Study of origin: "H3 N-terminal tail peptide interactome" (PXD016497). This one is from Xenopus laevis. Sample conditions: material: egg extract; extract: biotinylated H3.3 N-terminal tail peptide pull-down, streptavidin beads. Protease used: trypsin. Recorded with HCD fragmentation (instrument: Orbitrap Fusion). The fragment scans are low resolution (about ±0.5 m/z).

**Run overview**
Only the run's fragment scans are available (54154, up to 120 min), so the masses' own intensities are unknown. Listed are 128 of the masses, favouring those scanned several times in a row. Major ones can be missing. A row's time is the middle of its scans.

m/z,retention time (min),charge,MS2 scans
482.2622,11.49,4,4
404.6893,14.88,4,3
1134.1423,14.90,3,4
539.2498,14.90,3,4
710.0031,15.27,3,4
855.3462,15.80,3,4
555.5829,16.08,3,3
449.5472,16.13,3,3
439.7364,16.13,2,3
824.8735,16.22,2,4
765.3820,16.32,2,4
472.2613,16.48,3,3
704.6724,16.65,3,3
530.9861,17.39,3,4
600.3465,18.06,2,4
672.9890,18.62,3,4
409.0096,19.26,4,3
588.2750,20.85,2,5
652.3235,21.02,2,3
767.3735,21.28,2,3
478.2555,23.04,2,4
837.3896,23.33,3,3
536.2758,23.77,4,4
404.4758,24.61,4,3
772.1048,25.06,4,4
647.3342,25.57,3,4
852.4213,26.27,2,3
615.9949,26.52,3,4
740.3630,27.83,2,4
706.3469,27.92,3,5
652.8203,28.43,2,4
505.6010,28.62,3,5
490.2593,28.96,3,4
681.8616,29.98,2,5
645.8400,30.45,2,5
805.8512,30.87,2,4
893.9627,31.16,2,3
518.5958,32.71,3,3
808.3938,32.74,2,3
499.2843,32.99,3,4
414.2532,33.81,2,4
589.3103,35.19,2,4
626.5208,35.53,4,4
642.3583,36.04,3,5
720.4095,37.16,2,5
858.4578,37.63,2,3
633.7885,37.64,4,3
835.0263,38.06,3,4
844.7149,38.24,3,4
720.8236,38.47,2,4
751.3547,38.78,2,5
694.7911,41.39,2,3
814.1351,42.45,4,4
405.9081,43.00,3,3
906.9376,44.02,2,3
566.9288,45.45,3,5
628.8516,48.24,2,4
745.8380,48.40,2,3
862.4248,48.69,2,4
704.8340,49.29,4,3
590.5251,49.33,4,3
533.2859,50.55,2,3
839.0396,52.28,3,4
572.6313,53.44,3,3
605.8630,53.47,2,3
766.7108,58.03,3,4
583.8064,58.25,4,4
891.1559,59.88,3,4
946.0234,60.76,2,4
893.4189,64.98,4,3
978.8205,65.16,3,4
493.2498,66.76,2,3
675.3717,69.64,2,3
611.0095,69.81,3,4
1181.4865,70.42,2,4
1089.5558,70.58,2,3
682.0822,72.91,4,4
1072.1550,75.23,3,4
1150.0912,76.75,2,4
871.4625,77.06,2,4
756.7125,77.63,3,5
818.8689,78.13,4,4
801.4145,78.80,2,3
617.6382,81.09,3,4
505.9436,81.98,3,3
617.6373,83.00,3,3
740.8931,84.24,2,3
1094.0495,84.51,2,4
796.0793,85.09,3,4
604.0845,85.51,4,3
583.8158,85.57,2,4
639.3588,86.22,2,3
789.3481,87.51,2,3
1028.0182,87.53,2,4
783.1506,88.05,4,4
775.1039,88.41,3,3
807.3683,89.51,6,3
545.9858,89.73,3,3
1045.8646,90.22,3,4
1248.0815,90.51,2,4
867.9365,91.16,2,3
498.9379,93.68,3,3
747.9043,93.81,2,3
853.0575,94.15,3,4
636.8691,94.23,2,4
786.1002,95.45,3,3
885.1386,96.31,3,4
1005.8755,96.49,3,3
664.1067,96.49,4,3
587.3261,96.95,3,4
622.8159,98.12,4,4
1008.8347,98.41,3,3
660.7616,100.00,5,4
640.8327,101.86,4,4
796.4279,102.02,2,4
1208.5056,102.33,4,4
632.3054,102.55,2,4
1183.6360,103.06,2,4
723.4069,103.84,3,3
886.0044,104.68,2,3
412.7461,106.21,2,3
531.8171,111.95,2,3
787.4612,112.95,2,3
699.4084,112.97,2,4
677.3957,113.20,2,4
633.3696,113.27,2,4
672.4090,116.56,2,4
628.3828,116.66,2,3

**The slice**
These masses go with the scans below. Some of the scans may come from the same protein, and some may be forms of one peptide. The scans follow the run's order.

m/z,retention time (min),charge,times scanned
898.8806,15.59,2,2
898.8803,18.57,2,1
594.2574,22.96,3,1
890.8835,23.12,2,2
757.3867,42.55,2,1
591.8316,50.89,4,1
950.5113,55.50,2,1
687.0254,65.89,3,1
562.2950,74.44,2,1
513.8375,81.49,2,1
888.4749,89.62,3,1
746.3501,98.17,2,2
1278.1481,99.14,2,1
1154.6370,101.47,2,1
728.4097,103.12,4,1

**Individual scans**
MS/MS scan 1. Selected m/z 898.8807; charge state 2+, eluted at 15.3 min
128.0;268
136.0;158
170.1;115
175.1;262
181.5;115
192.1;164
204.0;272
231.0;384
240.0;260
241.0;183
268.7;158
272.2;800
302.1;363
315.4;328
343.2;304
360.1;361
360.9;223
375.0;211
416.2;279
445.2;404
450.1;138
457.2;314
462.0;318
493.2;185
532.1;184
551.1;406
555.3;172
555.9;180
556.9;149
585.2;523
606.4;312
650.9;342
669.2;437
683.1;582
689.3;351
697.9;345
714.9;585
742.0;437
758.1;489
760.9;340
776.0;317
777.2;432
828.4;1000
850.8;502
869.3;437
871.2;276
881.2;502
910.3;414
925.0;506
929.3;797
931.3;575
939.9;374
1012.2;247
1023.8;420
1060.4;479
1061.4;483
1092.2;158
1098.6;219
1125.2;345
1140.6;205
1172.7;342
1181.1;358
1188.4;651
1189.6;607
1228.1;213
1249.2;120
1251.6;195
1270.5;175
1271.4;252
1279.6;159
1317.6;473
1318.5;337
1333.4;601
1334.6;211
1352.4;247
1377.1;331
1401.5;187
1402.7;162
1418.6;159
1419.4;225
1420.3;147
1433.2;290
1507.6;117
Assignments: 175.1: y1, 204.0: a3, 272.2: y2, 343.2: y3, 457.2: y4, 462.0: b5-H2O, 585.2: y5, 828.4: y7, 929.3: y8, 1060.4: y9, 1188.4: y10, 1189.6: y10 M+1, 1317.6: y11, 1318.5: y11 M+1, 1401.5: y12-NH3, 1402.7: y12-NH3 M+1, 1418.6: y12, 1507.6: b14-H2O
Best hit: SGSM[Oxidation]TEQMTNEQNAPR, almost certain
Protein: MGC83495 protein (vwa5a.2.L, Q6IND5)

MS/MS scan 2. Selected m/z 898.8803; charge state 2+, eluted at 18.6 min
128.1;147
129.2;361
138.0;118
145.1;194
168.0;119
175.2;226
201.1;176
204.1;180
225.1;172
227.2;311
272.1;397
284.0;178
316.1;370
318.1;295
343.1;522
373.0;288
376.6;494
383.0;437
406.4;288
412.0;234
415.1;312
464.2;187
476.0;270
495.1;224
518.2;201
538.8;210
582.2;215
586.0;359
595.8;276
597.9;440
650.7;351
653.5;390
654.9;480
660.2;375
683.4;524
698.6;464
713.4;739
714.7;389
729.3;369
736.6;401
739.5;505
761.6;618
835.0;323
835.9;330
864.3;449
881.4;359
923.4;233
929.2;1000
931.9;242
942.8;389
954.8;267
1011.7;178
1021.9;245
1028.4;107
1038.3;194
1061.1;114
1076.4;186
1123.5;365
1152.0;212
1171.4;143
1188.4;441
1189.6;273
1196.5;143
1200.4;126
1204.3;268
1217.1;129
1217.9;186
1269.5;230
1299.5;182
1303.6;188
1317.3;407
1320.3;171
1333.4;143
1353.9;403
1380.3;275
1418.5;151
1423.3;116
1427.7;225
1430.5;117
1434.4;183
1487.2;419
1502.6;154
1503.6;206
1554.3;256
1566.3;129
The same precursor as scan 1, but 3 min later. A modification may sit on another residue here, which would move the fragments between the two sites. Shared peaks include scan 1's y1, y2, y3 and y8.
Assignments: 145.1: b2, 175.2: y1, 204.1: a3, 272.1: y2, 343.1: y3, 464.2: b5, 538.8: y9^2+, 929.2: y8, 1076.4: y9, 1204.3: y10, 1333.4: y11, 1434.4: y12
Best hit: SGSMTEQM[Oxidation]TNEQNAPR, more likely than not; SGSM[Oxidation]TEQMTNEQNAPR, less likely
The fragments leave the site open.
Protein: MGC83495 protein (vwa5a.2.L, Q6IND5)

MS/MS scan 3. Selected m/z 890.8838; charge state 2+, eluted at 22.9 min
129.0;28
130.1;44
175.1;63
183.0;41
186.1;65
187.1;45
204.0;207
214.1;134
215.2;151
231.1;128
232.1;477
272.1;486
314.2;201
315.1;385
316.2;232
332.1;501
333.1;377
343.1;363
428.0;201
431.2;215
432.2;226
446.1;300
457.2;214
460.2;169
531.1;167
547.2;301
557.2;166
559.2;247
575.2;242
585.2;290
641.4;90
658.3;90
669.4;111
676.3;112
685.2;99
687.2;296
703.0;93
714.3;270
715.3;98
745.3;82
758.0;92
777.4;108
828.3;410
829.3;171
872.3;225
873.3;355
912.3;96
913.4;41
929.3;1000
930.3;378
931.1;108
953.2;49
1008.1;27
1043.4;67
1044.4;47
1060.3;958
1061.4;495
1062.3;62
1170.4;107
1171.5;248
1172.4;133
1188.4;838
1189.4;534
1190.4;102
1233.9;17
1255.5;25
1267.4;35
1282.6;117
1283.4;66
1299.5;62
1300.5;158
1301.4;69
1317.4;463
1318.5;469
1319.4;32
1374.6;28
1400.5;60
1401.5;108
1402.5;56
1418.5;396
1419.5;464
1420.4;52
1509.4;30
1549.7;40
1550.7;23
Against scan 1, the neutral mass is about 15.99 Da lighter. The peaks in common include that scan's y4, y5, y7, y8, y9, y10, y11 and y12.
Assignments: 175.1: y1, 204.0: a3, 214.1: b3-H2O, 232.1: b3, 272.1: y2, 343.1: y3, 446.1: b5-H2O, 457.2: y4, 531.1: y9^2+, 575.2: b6-H2O, 585.2: y5, 703.0: b7-H2O, 714.3: y6, 715.3: y6 M+1, 828.3: y7, 829.3: y7 M+1, 912.3: y8-NH3, 913.4: y8-NH3 M+1, 929.3: y8, 930.3: y8 M+1, 953.2: b9, 1043.4: y9-NH3, 1044.4: y9-NH3 M+1, 1060.3: y9, 1061.4: y9 M+1, 1170.4: y10-H2O, 1171.5: y10-NH3, 1172.4: y10-NH3 M+1, 1188.4: y10, 1189.4: y10 M+1, 1299.5: y11-H2O, 1300.5: y11-NH3, 1301.4: y11-NH3 M+1, 1317.4: y11, 1318.5: y11 M+1, 1400.5: y12-H2O, 1401.5: y12-NH3, 1402.5: y12-NH3 M+1, 1418.5: y12, 1509.4: b14, 1549.7: y13, 1550.7: y13 M+1
Best hit: SGSMTEQMTNEQNAPR, almost certain
Protein: MGC83495 protein (vwa5a.2.L, Q6IND5)

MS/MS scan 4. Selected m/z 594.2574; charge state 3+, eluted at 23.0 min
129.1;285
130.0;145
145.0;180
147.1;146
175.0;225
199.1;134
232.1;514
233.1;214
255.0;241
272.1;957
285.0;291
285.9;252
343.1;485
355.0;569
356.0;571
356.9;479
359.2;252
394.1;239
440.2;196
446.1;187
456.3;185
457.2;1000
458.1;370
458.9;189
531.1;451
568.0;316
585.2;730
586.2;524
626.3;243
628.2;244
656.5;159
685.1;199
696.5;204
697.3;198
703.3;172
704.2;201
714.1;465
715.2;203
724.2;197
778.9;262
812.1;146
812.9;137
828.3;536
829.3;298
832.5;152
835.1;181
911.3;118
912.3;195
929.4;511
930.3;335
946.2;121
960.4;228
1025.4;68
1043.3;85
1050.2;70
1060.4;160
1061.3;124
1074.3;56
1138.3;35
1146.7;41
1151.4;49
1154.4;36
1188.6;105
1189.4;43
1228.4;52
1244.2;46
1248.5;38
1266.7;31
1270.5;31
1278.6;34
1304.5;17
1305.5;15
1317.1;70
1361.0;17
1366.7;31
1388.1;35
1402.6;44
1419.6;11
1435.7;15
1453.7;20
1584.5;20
The same neutral mass as scan 3, at another charge and at about the same time. Recurring here: scan 3's y3, y4, y5, y6, y7, y8, y9 and y9^2+.
Assignments: 145.0: b2, 175.0: y1, 232.1: b3, 255.0: y2-NH3, 272.1: y2, 343.1: y3, 440.2: y4-NH3, 446.1: b5-H2O, 456.3: y8-H2O^2+, 457.2: y4, 458.1: y4 M+1, 531.1: y9^2+, 585.2: y5, 703.3: b7-H2O, 704.2: b7-NH3, 714.1: y6, 715.2: y6 M+1, 828.3: y7, 829.3: y7 M+1, 912.3: y8-NH3, 929.4: y8, 930.3: y8 M+1, 1060.4: y9, 1061.3: y9 M+1
Best hit: SGSMTEQMTNEQNAPR, almost certain
Protein: MGC83495 protein (vwa5a.2.L, Q6IND5)

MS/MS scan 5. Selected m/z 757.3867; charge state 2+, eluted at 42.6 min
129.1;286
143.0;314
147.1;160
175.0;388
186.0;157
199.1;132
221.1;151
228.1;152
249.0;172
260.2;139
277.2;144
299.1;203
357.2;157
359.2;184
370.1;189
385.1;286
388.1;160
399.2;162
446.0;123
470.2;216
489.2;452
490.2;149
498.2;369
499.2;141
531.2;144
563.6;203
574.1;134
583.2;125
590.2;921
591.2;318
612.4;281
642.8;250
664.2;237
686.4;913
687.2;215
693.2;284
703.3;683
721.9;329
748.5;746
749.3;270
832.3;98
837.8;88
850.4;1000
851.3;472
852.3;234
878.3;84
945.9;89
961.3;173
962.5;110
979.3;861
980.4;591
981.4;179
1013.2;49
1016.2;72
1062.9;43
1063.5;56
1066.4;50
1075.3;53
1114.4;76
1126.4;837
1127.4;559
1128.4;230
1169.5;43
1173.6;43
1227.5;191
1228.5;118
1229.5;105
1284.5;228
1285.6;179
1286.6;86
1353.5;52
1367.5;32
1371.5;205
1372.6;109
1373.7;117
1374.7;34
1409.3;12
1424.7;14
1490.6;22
Assignments: 143.0: b2, 175.0: y1, 370.1: b5-H2O, 388.1: b5, 489.2: y4, 590.2: y5, 591.2: y5 M+1, 642.8: y11^2+, 664.2: b7, 686.4: y12^2+, 703.3: y6, 721.9: y13^2+, 748.5: p-H2O^2+, 850.4: y7, 851.3: y7 M+1, 979.3: y8, 980.4: y8 M+1, 1126.4: y9, 1127.4: y9 M+1, 1227.5: y10, 1228.5: y10 M+1, 1284.5: y11, 1285.6: y11 M+1, 1353.5: y12-H2O, 1371.5: y12, 1372.6: y12 M+1, 1424.7: y13-H2O
Best hit: AASGTFEFITGKER, almost certain
Protein: MGC83495 protein (vwa5a.2.L, Q6IND5)

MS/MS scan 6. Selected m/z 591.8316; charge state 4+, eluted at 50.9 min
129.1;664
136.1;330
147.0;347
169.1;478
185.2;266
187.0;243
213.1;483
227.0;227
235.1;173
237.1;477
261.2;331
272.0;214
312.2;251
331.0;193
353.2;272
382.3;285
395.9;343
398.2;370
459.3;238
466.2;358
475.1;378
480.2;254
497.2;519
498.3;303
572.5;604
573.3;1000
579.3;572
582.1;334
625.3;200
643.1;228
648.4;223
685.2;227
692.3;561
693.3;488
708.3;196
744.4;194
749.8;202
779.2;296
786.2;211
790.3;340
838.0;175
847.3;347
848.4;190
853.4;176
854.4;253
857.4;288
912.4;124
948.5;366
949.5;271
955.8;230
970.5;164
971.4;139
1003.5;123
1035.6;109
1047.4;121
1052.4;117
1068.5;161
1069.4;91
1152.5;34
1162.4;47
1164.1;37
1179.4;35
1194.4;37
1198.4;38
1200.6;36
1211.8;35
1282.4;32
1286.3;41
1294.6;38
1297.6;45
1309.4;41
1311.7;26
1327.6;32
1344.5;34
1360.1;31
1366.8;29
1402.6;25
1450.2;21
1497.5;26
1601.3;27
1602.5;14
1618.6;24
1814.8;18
Assignments: 272.0: y2, 353.2: b3, 382.3: y11^3+ or y3-H2O, 395.9: y7^2+, 466.2: b4, 480.2: y4-NH3, 497.2: y4, 573.3: y11^2+, 579.3: b5, 692.3: b6, 693.3: y6, 790.3: y7, 847.3: y8, 848.4: y8 M+1, 948.5: y9, 949.5: y9 M+1, 1047.4: y10 or b20^2+
Best hit: SQHLIIPSNTEPVTGPPVPKPR, almost certain
Protein: Protein FAM83G (fam83g, Q5XK72)

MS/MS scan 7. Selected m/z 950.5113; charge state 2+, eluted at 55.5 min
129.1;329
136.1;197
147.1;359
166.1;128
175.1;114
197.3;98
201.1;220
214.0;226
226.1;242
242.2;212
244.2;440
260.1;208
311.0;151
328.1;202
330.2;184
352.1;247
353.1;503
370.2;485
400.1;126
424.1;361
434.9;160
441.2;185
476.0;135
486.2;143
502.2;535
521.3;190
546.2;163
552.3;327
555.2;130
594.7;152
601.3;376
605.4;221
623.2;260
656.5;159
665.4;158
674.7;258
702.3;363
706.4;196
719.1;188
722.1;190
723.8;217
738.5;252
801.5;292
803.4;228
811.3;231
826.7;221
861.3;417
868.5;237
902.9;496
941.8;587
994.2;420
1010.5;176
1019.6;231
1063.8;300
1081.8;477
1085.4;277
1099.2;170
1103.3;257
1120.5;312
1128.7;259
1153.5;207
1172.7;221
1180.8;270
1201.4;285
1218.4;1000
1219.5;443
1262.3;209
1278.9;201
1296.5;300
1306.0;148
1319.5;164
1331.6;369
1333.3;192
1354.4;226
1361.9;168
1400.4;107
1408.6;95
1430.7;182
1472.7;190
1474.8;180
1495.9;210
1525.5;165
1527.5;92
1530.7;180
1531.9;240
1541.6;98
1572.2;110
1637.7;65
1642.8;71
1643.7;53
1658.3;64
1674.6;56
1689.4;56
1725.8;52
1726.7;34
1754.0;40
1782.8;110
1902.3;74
Assignments: 129.1: y1-H2O, 147.1: y1, 214.0: a2, 242.2: b2 or y2-H2O, 260.1: y2, 352.1: b3-H2O, 353.1: b3-NH3, 370.2: b3, 424.1: b4-NH3, 441.2: b4, 502.2: y4, 601.3: y5, 665.4: b6-NH3, 702.3: y6, 801.5: y7, 941.8: p-H2O^2+, 1218.4: y11, 1219.5: y11 M+1, 1331.6: y12, 1530.7: y14, 1725.8: a16
Best hit: QLQAQISNSEVTVNQLK, almost certain
Protein: Early endosome antigen 1 isoform X1 (eea1.S, A0A1L8GUQ2)

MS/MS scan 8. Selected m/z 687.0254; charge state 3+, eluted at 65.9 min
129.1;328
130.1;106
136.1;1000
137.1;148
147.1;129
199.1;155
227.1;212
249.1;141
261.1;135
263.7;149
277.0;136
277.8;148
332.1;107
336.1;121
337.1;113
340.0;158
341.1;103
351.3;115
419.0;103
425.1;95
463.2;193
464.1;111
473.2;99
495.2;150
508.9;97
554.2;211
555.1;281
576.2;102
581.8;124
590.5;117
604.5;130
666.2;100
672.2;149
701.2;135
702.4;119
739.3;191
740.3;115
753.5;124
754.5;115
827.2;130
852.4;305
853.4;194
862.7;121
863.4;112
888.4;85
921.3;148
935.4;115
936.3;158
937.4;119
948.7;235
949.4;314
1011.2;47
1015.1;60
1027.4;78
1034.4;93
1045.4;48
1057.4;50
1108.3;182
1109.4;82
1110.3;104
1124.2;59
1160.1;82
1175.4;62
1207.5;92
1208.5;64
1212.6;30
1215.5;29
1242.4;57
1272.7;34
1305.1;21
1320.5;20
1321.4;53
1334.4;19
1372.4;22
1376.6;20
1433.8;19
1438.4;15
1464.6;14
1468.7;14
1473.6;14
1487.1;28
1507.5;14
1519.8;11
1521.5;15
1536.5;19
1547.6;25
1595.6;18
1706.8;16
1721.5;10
Assignments: 129.1: y1-H2O, 136.1: imm Y, 147.1: y1, 277.8: b5^2+, 336.1: b3, 463.2: y4, 554.2: b5, 555.1: b10^2+, 576.2: y5, 581.8: y10-NH3^2+ or y10-H2O^2+, 590.5: y10^2+, 604.5: b11^2+, 739.3: y6, 740.3: y6 M+1, 753.5: y13^2+, 827.2: y14^2+, 852.4: y7, 853.4: y7 M+1, 862.7: y15^2+, 863.4: b8-NH3, 948.7: y17^2+, 1108.3: b10, 1109.4: b10 M+1, 1207.5: b11, 1208.5: b11 M+1, 1320.5: b12
Best hit: YGDAFIRGNNVLYISTQK, almost certain
Protein: U6 snRNA-associated Sm-like protein LSm6 (lsm6.L, A0A974DT88)

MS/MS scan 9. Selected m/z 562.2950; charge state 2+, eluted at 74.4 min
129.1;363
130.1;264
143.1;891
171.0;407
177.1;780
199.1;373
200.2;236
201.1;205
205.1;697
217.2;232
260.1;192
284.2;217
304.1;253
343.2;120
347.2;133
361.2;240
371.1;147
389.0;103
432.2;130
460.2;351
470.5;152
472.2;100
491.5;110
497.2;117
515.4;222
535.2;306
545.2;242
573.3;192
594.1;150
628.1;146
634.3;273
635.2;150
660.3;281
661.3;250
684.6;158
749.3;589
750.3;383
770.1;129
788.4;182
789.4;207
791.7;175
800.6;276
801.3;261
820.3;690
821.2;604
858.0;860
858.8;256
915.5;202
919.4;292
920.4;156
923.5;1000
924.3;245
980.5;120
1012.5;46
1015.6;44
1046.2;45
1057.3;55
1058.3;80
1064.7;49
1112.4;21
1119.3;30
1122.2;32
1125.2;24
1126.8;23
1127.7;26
Assignments: 129.1: y1-H2O, 177.1: a2, 205.1: b2, 260.1: y2, 304.1: b3, 343.2: y3-H2O, 347.2: a4, 361.2: y3, 432.2: y4, 460.2: y9^2+, 472.2: b5-H2O, 535.2: y5, 634.3: y6, 635.2: y6 M+1, 749.3: y7, 820.3: y8, 919.4: y9, 920.4: y9 M+1
Best hit: GFVADVCATLK, almost certain
Protein: MGC83495 protein (vwa5a.2.L, Q6IND5)

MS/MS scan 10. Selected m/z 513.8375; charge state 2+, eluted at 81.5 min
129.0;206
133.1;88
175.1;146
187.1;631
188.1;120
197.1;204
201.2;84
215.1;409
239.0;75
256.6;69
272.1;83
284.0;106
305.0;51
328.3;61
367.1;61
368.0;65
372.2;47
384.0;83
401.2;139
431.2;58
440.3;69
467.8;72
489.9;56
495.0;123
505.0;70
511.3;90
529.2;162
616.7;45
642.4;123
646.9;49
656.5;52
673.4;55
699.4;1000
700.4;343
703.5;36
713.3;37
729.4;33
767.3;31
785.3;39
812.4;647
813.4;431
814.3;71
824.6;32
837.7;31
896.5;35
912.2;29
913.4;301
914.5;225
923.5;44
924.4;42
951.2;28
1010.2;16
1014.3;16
Assignments: 175.1: y1, 187.1: a2, 197.1: b2-H2O, 215.1: b2, 328.3: b3, 367.1: b4-H2O, 401.2: y3, 511.3: y4-H2O, 529.2: y4, 642.4: y5, 699.4: y6, 700.4: y6 M+1, 812.4: y7, 813.4: y7 M+1, 896.5: y8-NH3, 913.4: y8, 914.5: y8 M+1
Best hit: ITIGIQLLR, almost certain
Protein: G-patch domain-containing protein (gpatch1.L, A0A974D322)

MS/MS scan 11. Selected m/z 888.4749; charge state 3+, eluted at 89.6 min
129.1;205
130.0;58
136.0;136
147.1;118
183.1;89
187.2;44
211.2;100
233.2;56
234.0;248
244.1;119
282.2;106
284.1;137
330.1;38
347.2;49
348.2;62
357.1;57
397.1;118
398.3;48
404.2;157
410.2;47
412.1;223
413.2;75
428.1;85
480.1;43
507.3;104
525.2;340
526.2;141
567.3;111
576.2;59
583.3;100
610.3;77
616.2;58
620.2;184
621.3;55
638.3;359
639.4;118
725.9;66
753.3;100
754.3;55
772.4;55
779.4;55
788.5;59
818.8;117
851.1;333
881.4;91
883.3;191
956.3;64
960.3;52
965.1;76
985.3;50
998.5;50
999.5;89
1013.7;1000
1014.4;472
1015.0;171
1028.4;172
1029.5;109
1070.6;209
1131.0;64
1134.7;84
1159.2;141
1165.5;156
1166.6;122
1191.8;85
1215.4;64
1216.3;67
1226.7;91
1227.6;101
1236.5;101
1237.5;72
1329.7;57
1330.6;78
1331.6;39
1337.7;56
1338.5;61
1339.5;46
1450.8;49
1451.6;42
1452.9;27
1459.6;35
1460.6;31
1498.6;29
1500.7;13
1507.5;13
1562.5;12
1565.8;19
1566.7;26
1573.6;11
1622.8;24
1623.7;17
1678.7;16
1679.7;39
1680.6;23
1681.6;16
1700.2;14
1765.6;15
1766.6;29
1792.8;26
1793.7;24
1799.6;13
Assignments: 129.1: y1-H2O, 136.0: imm Y, 147.1: y1, 183.1: a2, 211.2: b2, 234.0: y2, 282.2: b3, 284.1: y5^2+, 330.1: y3-NH3, 347.2: y3, 397.1: b4, 404.2: y4, 507.3: b5-H2O, 525.2: b5, 526.2: b5 M+1, 567.3: y5, 583.3: y10^2+ or y16-H2O^3+, 620.2: b6-H2O, 638.3: b6, 639.4: b6 M+1, 725.9: y13^2+, 753.3: y7, 754.3: y7 M+1, 818.8: b15^2+ or y22^3+, 851.1: y23^3+, 881.4: y8, 965.1: y17^2+, 999.5: b18^2+, 1013.7: y18^2+, 1028.4: y9, 1029.5: y9 M+1, 1070.6: a10 or y19^2+, 1131.0: b20^2+, 1159.2: b21^2+, 1165.5: y10, 1166.6: y10 M+1, 1191.8: y21^2+, 1227.6: y22^2+, 1236.5: y11, 1237.5: y11 M+1, 1337.7: y12, 1450.8: y13, 1451.6: y13 M+1, 1498.6: b14, 1565.8: y14
Best hit: LPADKIPYSLDLTAHFQSVYGISK, almost certain
Protein: MGC83495 protein (vwa5a.2.L, Q6IND5)

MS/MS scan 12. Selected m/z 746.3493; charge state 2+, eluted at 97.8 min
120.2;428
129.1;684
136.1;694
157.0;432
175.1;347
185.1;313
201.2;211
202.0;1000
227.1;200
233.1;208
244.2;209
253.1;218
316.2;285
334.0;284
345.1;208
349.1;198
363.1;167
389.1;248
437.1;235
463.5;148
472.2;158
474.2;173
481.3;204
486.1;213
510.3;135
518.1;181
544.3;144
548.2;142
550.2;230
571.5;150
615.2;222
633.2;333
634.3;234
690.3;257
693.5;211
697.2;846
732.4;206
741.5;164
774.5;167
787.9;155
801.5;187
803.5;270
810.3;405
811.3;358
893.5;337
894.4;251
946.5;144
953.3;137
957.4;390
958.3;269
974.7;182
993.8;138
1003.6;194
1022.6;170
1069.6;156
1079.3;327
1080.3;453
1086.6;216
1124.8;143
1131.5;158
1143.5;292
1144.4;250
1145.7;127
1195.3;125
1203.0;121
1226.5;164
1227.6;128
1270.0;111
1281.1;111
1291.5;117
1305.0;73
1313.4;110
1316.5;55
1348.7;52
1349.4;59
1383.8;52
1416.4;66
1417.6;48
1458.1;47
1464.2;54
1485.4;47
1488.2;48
Assignments: 120.2: imm F, 157.0: y1-H2O, 175.1: y1, 202.0: b2, 349.1: b3, 389.1: b4-NH3, 437.1: y3, 518.1: b5-NH3, 550.2: y4, 697.2: y5, 810.3: y6, 957.4: y7, 958.3: y7 M+1, 1086.6: y8, 1143.5: y9, 1144.4: y9 M+1
Best hit: SNFGEFIFLM[Oxidation]DR, almost certain
Protein: MGC83495 protein (vwa5a.2.L, Q6IND5)

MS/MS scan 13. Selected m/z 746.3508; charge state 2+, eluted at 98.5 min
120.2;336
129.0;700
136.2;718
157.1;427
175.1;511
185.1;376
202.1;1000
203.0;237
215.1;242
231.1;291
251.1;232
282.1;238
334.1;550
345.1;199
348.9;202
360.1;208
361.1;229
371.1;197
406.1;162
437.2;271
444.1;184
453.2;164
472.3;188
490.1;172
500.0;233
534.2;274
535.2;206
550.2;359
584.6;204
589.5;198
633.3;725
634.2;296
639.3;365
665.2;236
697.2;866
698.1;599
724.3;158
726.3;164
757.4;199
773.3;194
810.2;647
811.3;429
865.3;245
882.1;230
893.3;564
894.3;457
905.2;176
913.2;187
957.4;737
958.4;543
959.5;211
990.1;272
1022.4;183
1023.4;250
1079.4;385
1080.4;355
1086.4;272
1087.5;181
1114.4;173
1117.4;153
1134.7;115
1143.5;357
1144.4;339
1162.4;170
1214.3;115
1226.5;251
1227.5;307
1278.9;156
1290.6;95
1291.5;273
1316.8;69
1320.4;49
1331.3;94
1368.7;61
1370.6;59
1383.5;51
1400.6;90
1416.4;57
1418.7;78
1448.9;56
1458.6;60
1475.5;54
The same precursor as scan 12. Recurring here: scan 12's y1, y3, y4, y5, y6, y7, y8 and y9.
Assignments: 120.2: imm F, 157.1: y1-H2O, 175.1: y1, 202.1: b2, 406.1: b4, 437.2: y3, 550.2: y4, 665.2: b6-NH3, 697.2: y5, 810.2: y6, 811.3: y6 M+1, 957.4: y7, 958.4: y7 M+1, 1086.4: y8, 1087.5: y8 M+1, 1143.5: y9, 1290.6: y10
Best hit: SNFGEFIFLM[Oxidation]DR, almost certain
Protein: MGC83495 protein (vwa5a.2.L, Q6IND5)

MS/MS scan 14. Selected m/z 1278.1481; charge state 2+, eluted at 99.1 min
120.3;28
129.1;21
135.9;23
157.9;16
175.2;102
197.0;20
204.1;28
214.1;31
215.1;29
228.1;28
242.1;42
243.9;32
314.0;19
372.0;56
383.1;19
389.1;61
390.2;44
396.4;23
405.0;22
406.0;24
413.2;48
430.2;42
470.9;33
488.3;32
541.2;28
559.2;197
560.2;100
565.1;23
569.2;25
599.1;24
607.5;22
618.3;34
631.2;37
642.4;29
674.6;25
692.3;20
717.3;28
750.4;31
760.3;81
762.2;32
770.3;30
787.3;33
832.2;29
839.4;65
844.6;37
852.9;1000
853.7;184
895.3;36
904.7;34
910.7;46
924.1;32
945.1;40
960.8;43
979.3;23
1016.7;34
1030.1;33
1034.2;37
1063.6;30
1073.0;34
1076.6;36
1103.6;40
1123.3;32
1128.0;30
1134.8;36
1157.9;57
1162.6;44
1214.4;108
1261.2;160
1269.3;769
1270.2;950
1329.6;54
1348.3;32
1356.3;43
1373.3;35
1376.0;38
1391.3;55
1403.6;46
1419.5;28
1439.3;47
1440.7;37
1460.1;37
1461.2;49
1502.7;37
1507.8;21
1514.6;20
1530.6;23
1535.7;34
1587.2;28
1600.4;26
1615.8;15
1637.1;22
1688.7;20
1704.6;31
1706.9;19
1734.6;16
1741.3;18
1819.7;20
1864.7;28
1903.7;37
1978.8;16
Assignments: 175.2: y1, 214.1: a2, 242.1: b2, 372.0: b3-NH3, 389.1: b3, 413.2: y3-NH3, 430.2: y3, 488.3: b4, 541.2: y4-H2O, 559.2: y4, 618.3: b5-NH3, 760.3: y13^2+, 770.3: y6-NH3, 787.3: y6, 852.9: y15^2+, 1214.4: y21^2+, 1269.3: p-H2O^2+, 1864.7: b17-NH3, 1978.8: b18-H2O
Best hit: QLFVFTDGEVGNTNFVIDEVRR, almost certain
Protein: MGC83495 protein (vwa5a.2.L, Q6IND5)

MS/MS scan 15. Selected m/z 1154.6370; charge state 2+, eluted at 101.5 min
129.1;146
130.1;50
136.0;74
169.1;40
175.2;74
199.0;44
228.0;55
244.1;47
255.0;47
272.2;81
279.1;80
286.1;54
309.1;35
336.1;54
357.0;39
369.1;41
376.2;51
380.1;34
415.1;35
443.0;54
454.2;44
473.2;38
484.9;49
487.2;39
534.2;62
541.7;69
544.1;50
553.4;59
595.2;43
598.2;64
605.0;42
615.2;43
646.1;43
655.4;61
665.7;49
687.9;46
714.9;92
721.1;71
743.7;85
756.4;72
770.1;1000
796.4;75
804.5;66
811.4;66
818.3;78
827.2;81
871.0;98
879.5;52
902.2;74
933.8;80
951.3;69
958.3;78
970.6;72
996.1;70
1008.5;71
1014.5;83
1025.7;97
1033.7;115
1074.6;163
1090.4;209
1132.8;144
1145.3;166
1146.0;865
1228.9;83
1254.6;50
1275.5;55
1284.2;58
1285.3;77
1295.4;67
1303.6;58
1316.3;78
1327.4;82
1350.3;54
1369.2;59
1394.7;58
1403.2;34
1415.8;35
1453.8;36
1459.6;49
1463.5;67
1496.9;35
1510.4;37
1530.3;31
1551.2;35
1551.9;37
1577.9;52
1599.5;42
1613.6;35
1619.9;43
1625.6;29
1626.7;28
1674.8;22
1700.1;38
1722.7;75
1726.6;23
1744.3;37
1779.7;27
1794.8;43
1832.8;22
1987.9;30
Assignments: 175.2: y1, 255.0: y2-NH3, 272.2: y2, 369.1: y3-NH3, 598.2: y5, 655.4: b6, 770.1: y14^2+ or b7, 796.4: y7, 827.2: b8, 871.0: y16^2+, 1008.5: y9, 1033.7: y19^2+, 1090.4: y20^2+, 1146.0: p-H2O^2+
Best hit: ELPVESDGAVRFVLPTVLNPR, highly likely
Protein: MGC83495 protein (vwa5a.2.L, Q6IND5)

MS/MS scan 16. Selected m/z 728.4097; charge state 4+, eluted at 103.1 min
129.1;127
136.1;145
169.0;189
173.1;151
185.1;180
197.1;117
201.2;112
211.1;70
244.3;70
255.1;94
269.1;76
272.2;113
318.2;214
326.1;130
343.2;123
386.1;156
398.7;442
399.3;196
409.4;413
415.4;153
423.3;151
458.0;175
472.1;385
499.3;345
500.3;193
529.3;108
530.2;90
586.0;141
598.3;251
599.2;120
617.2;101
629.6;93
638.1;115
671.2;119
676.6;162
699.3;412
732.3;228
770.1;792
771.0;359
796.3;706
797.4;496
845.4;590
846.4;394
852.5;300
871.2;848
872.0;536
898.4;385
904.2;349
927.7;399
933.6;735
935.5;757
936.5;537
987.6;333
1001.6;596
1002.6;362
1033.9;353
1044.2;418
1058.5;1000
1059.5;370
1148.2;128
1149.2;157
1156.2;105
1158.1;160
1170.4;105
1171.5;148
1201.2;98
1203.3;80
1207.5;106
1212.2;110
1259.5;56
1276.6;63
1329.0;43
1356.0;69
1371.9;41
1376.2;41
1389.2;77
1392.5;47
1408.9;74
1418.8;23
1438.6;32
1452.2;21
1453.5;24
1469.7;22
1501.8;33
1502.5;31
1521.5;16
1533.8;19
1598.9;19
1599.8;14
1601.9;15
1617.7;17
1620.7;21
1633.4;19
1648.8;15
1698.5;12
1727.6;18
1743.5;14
Against scan 15, the neutral mass is about 602.35 Da heavier. The peaks in common include that scan's y2, y5, y7, y16^2+ and y19^2+.
Assignments: 173.1: a2, 201.2: b2, 255.1: y2-NH3, 272.2: y2, 386.1: y3, 398.7: y7^2+, 423.3: b7^2+, 472.1: b8^2+, 499.3: y4, 586.0: b10^2+ or b16^3+, 598.3: y5, 599.2: y5 M+1, 699.3: y6, 732.3: b6, 770.1: y14^2+, 796.3: y7, 845.4: b7, 846.4: b7 M+1, 871.2: y16^2+, 904.2: y24^3+, 935.5: y17^2+, 1001.6: b18^2+, 1033.9: y19^2+, 1058.5: b19^2+, 1148.2: b21-H2O^2+, 1170.4: b10, 1356.0: y24^2+
Best hit: LSFVRELPVESDGAVRFVLPTVLNPR, almost certain
Protein: MGC83495 protein (vwa5a.2.L, Q6IND5)

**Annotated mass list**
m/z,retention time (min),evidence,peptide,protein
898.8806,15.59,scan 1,SGSM[Oxidation]TEQMTNEQNAPR,vwa5a.2.L
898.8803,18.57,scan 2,SGSMTEQM[Oxidation]TNEQNAPR (site uncertain),vwa5a.2.L
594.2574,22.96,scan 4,SGSMTEQMTNEQNAPR,vwa5a.2.L
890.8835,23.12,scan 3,SGSMTEQMTNEQNAPR,vwa5a.2.L
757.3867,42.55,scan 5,AASGTFEFITGKER,vwa5a.2.L
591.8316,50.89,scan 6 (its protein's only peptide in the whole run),SQHLIIPSNTEPVTGPPVPKPR,fam83g (rests on one peptide)
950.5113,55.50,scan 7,QLQAQISNSEVTVNQLK,eea1.S
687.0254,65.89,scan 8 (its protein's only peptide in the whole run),YGDAFIRGNNVLYISTQK,lsm6.L (rests on one peptide)
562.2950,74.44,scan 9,GFVADVCATLK,vwa5a.2.L
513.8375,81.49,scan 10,ITIGIQLLR,gpatch1.L
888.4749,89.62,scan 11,LPADKIPYSLDLTAHFQSVYGISK,vwa5a.2.L
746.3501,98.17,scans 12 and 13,SNFGEFIFLM[Oxidation]DR,vwa5a.2.L
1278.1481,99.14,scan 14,QLFVFTDGEVGNTNFVIDEVRR,vwa5a.2.L
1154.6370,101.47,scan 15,ELPVESDGAVRFVLPTVLNPR,vwa5a.2.L
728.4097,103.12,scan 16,LSFVRELPVESDGAVRFVLPTVLNPR,vwa5a.2.L

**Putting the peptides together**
- Scans 1, 2, 3, 4, 5, 9, 11, 12, 13, 14, 15 and 16: 8 peptides of MGC83495 protein (vwa5a.2.L, Q6IND5). These scans cover residues 29-39, 128-153, 170-193, 276-303, 387-408 and 435-448 of its 861 residues.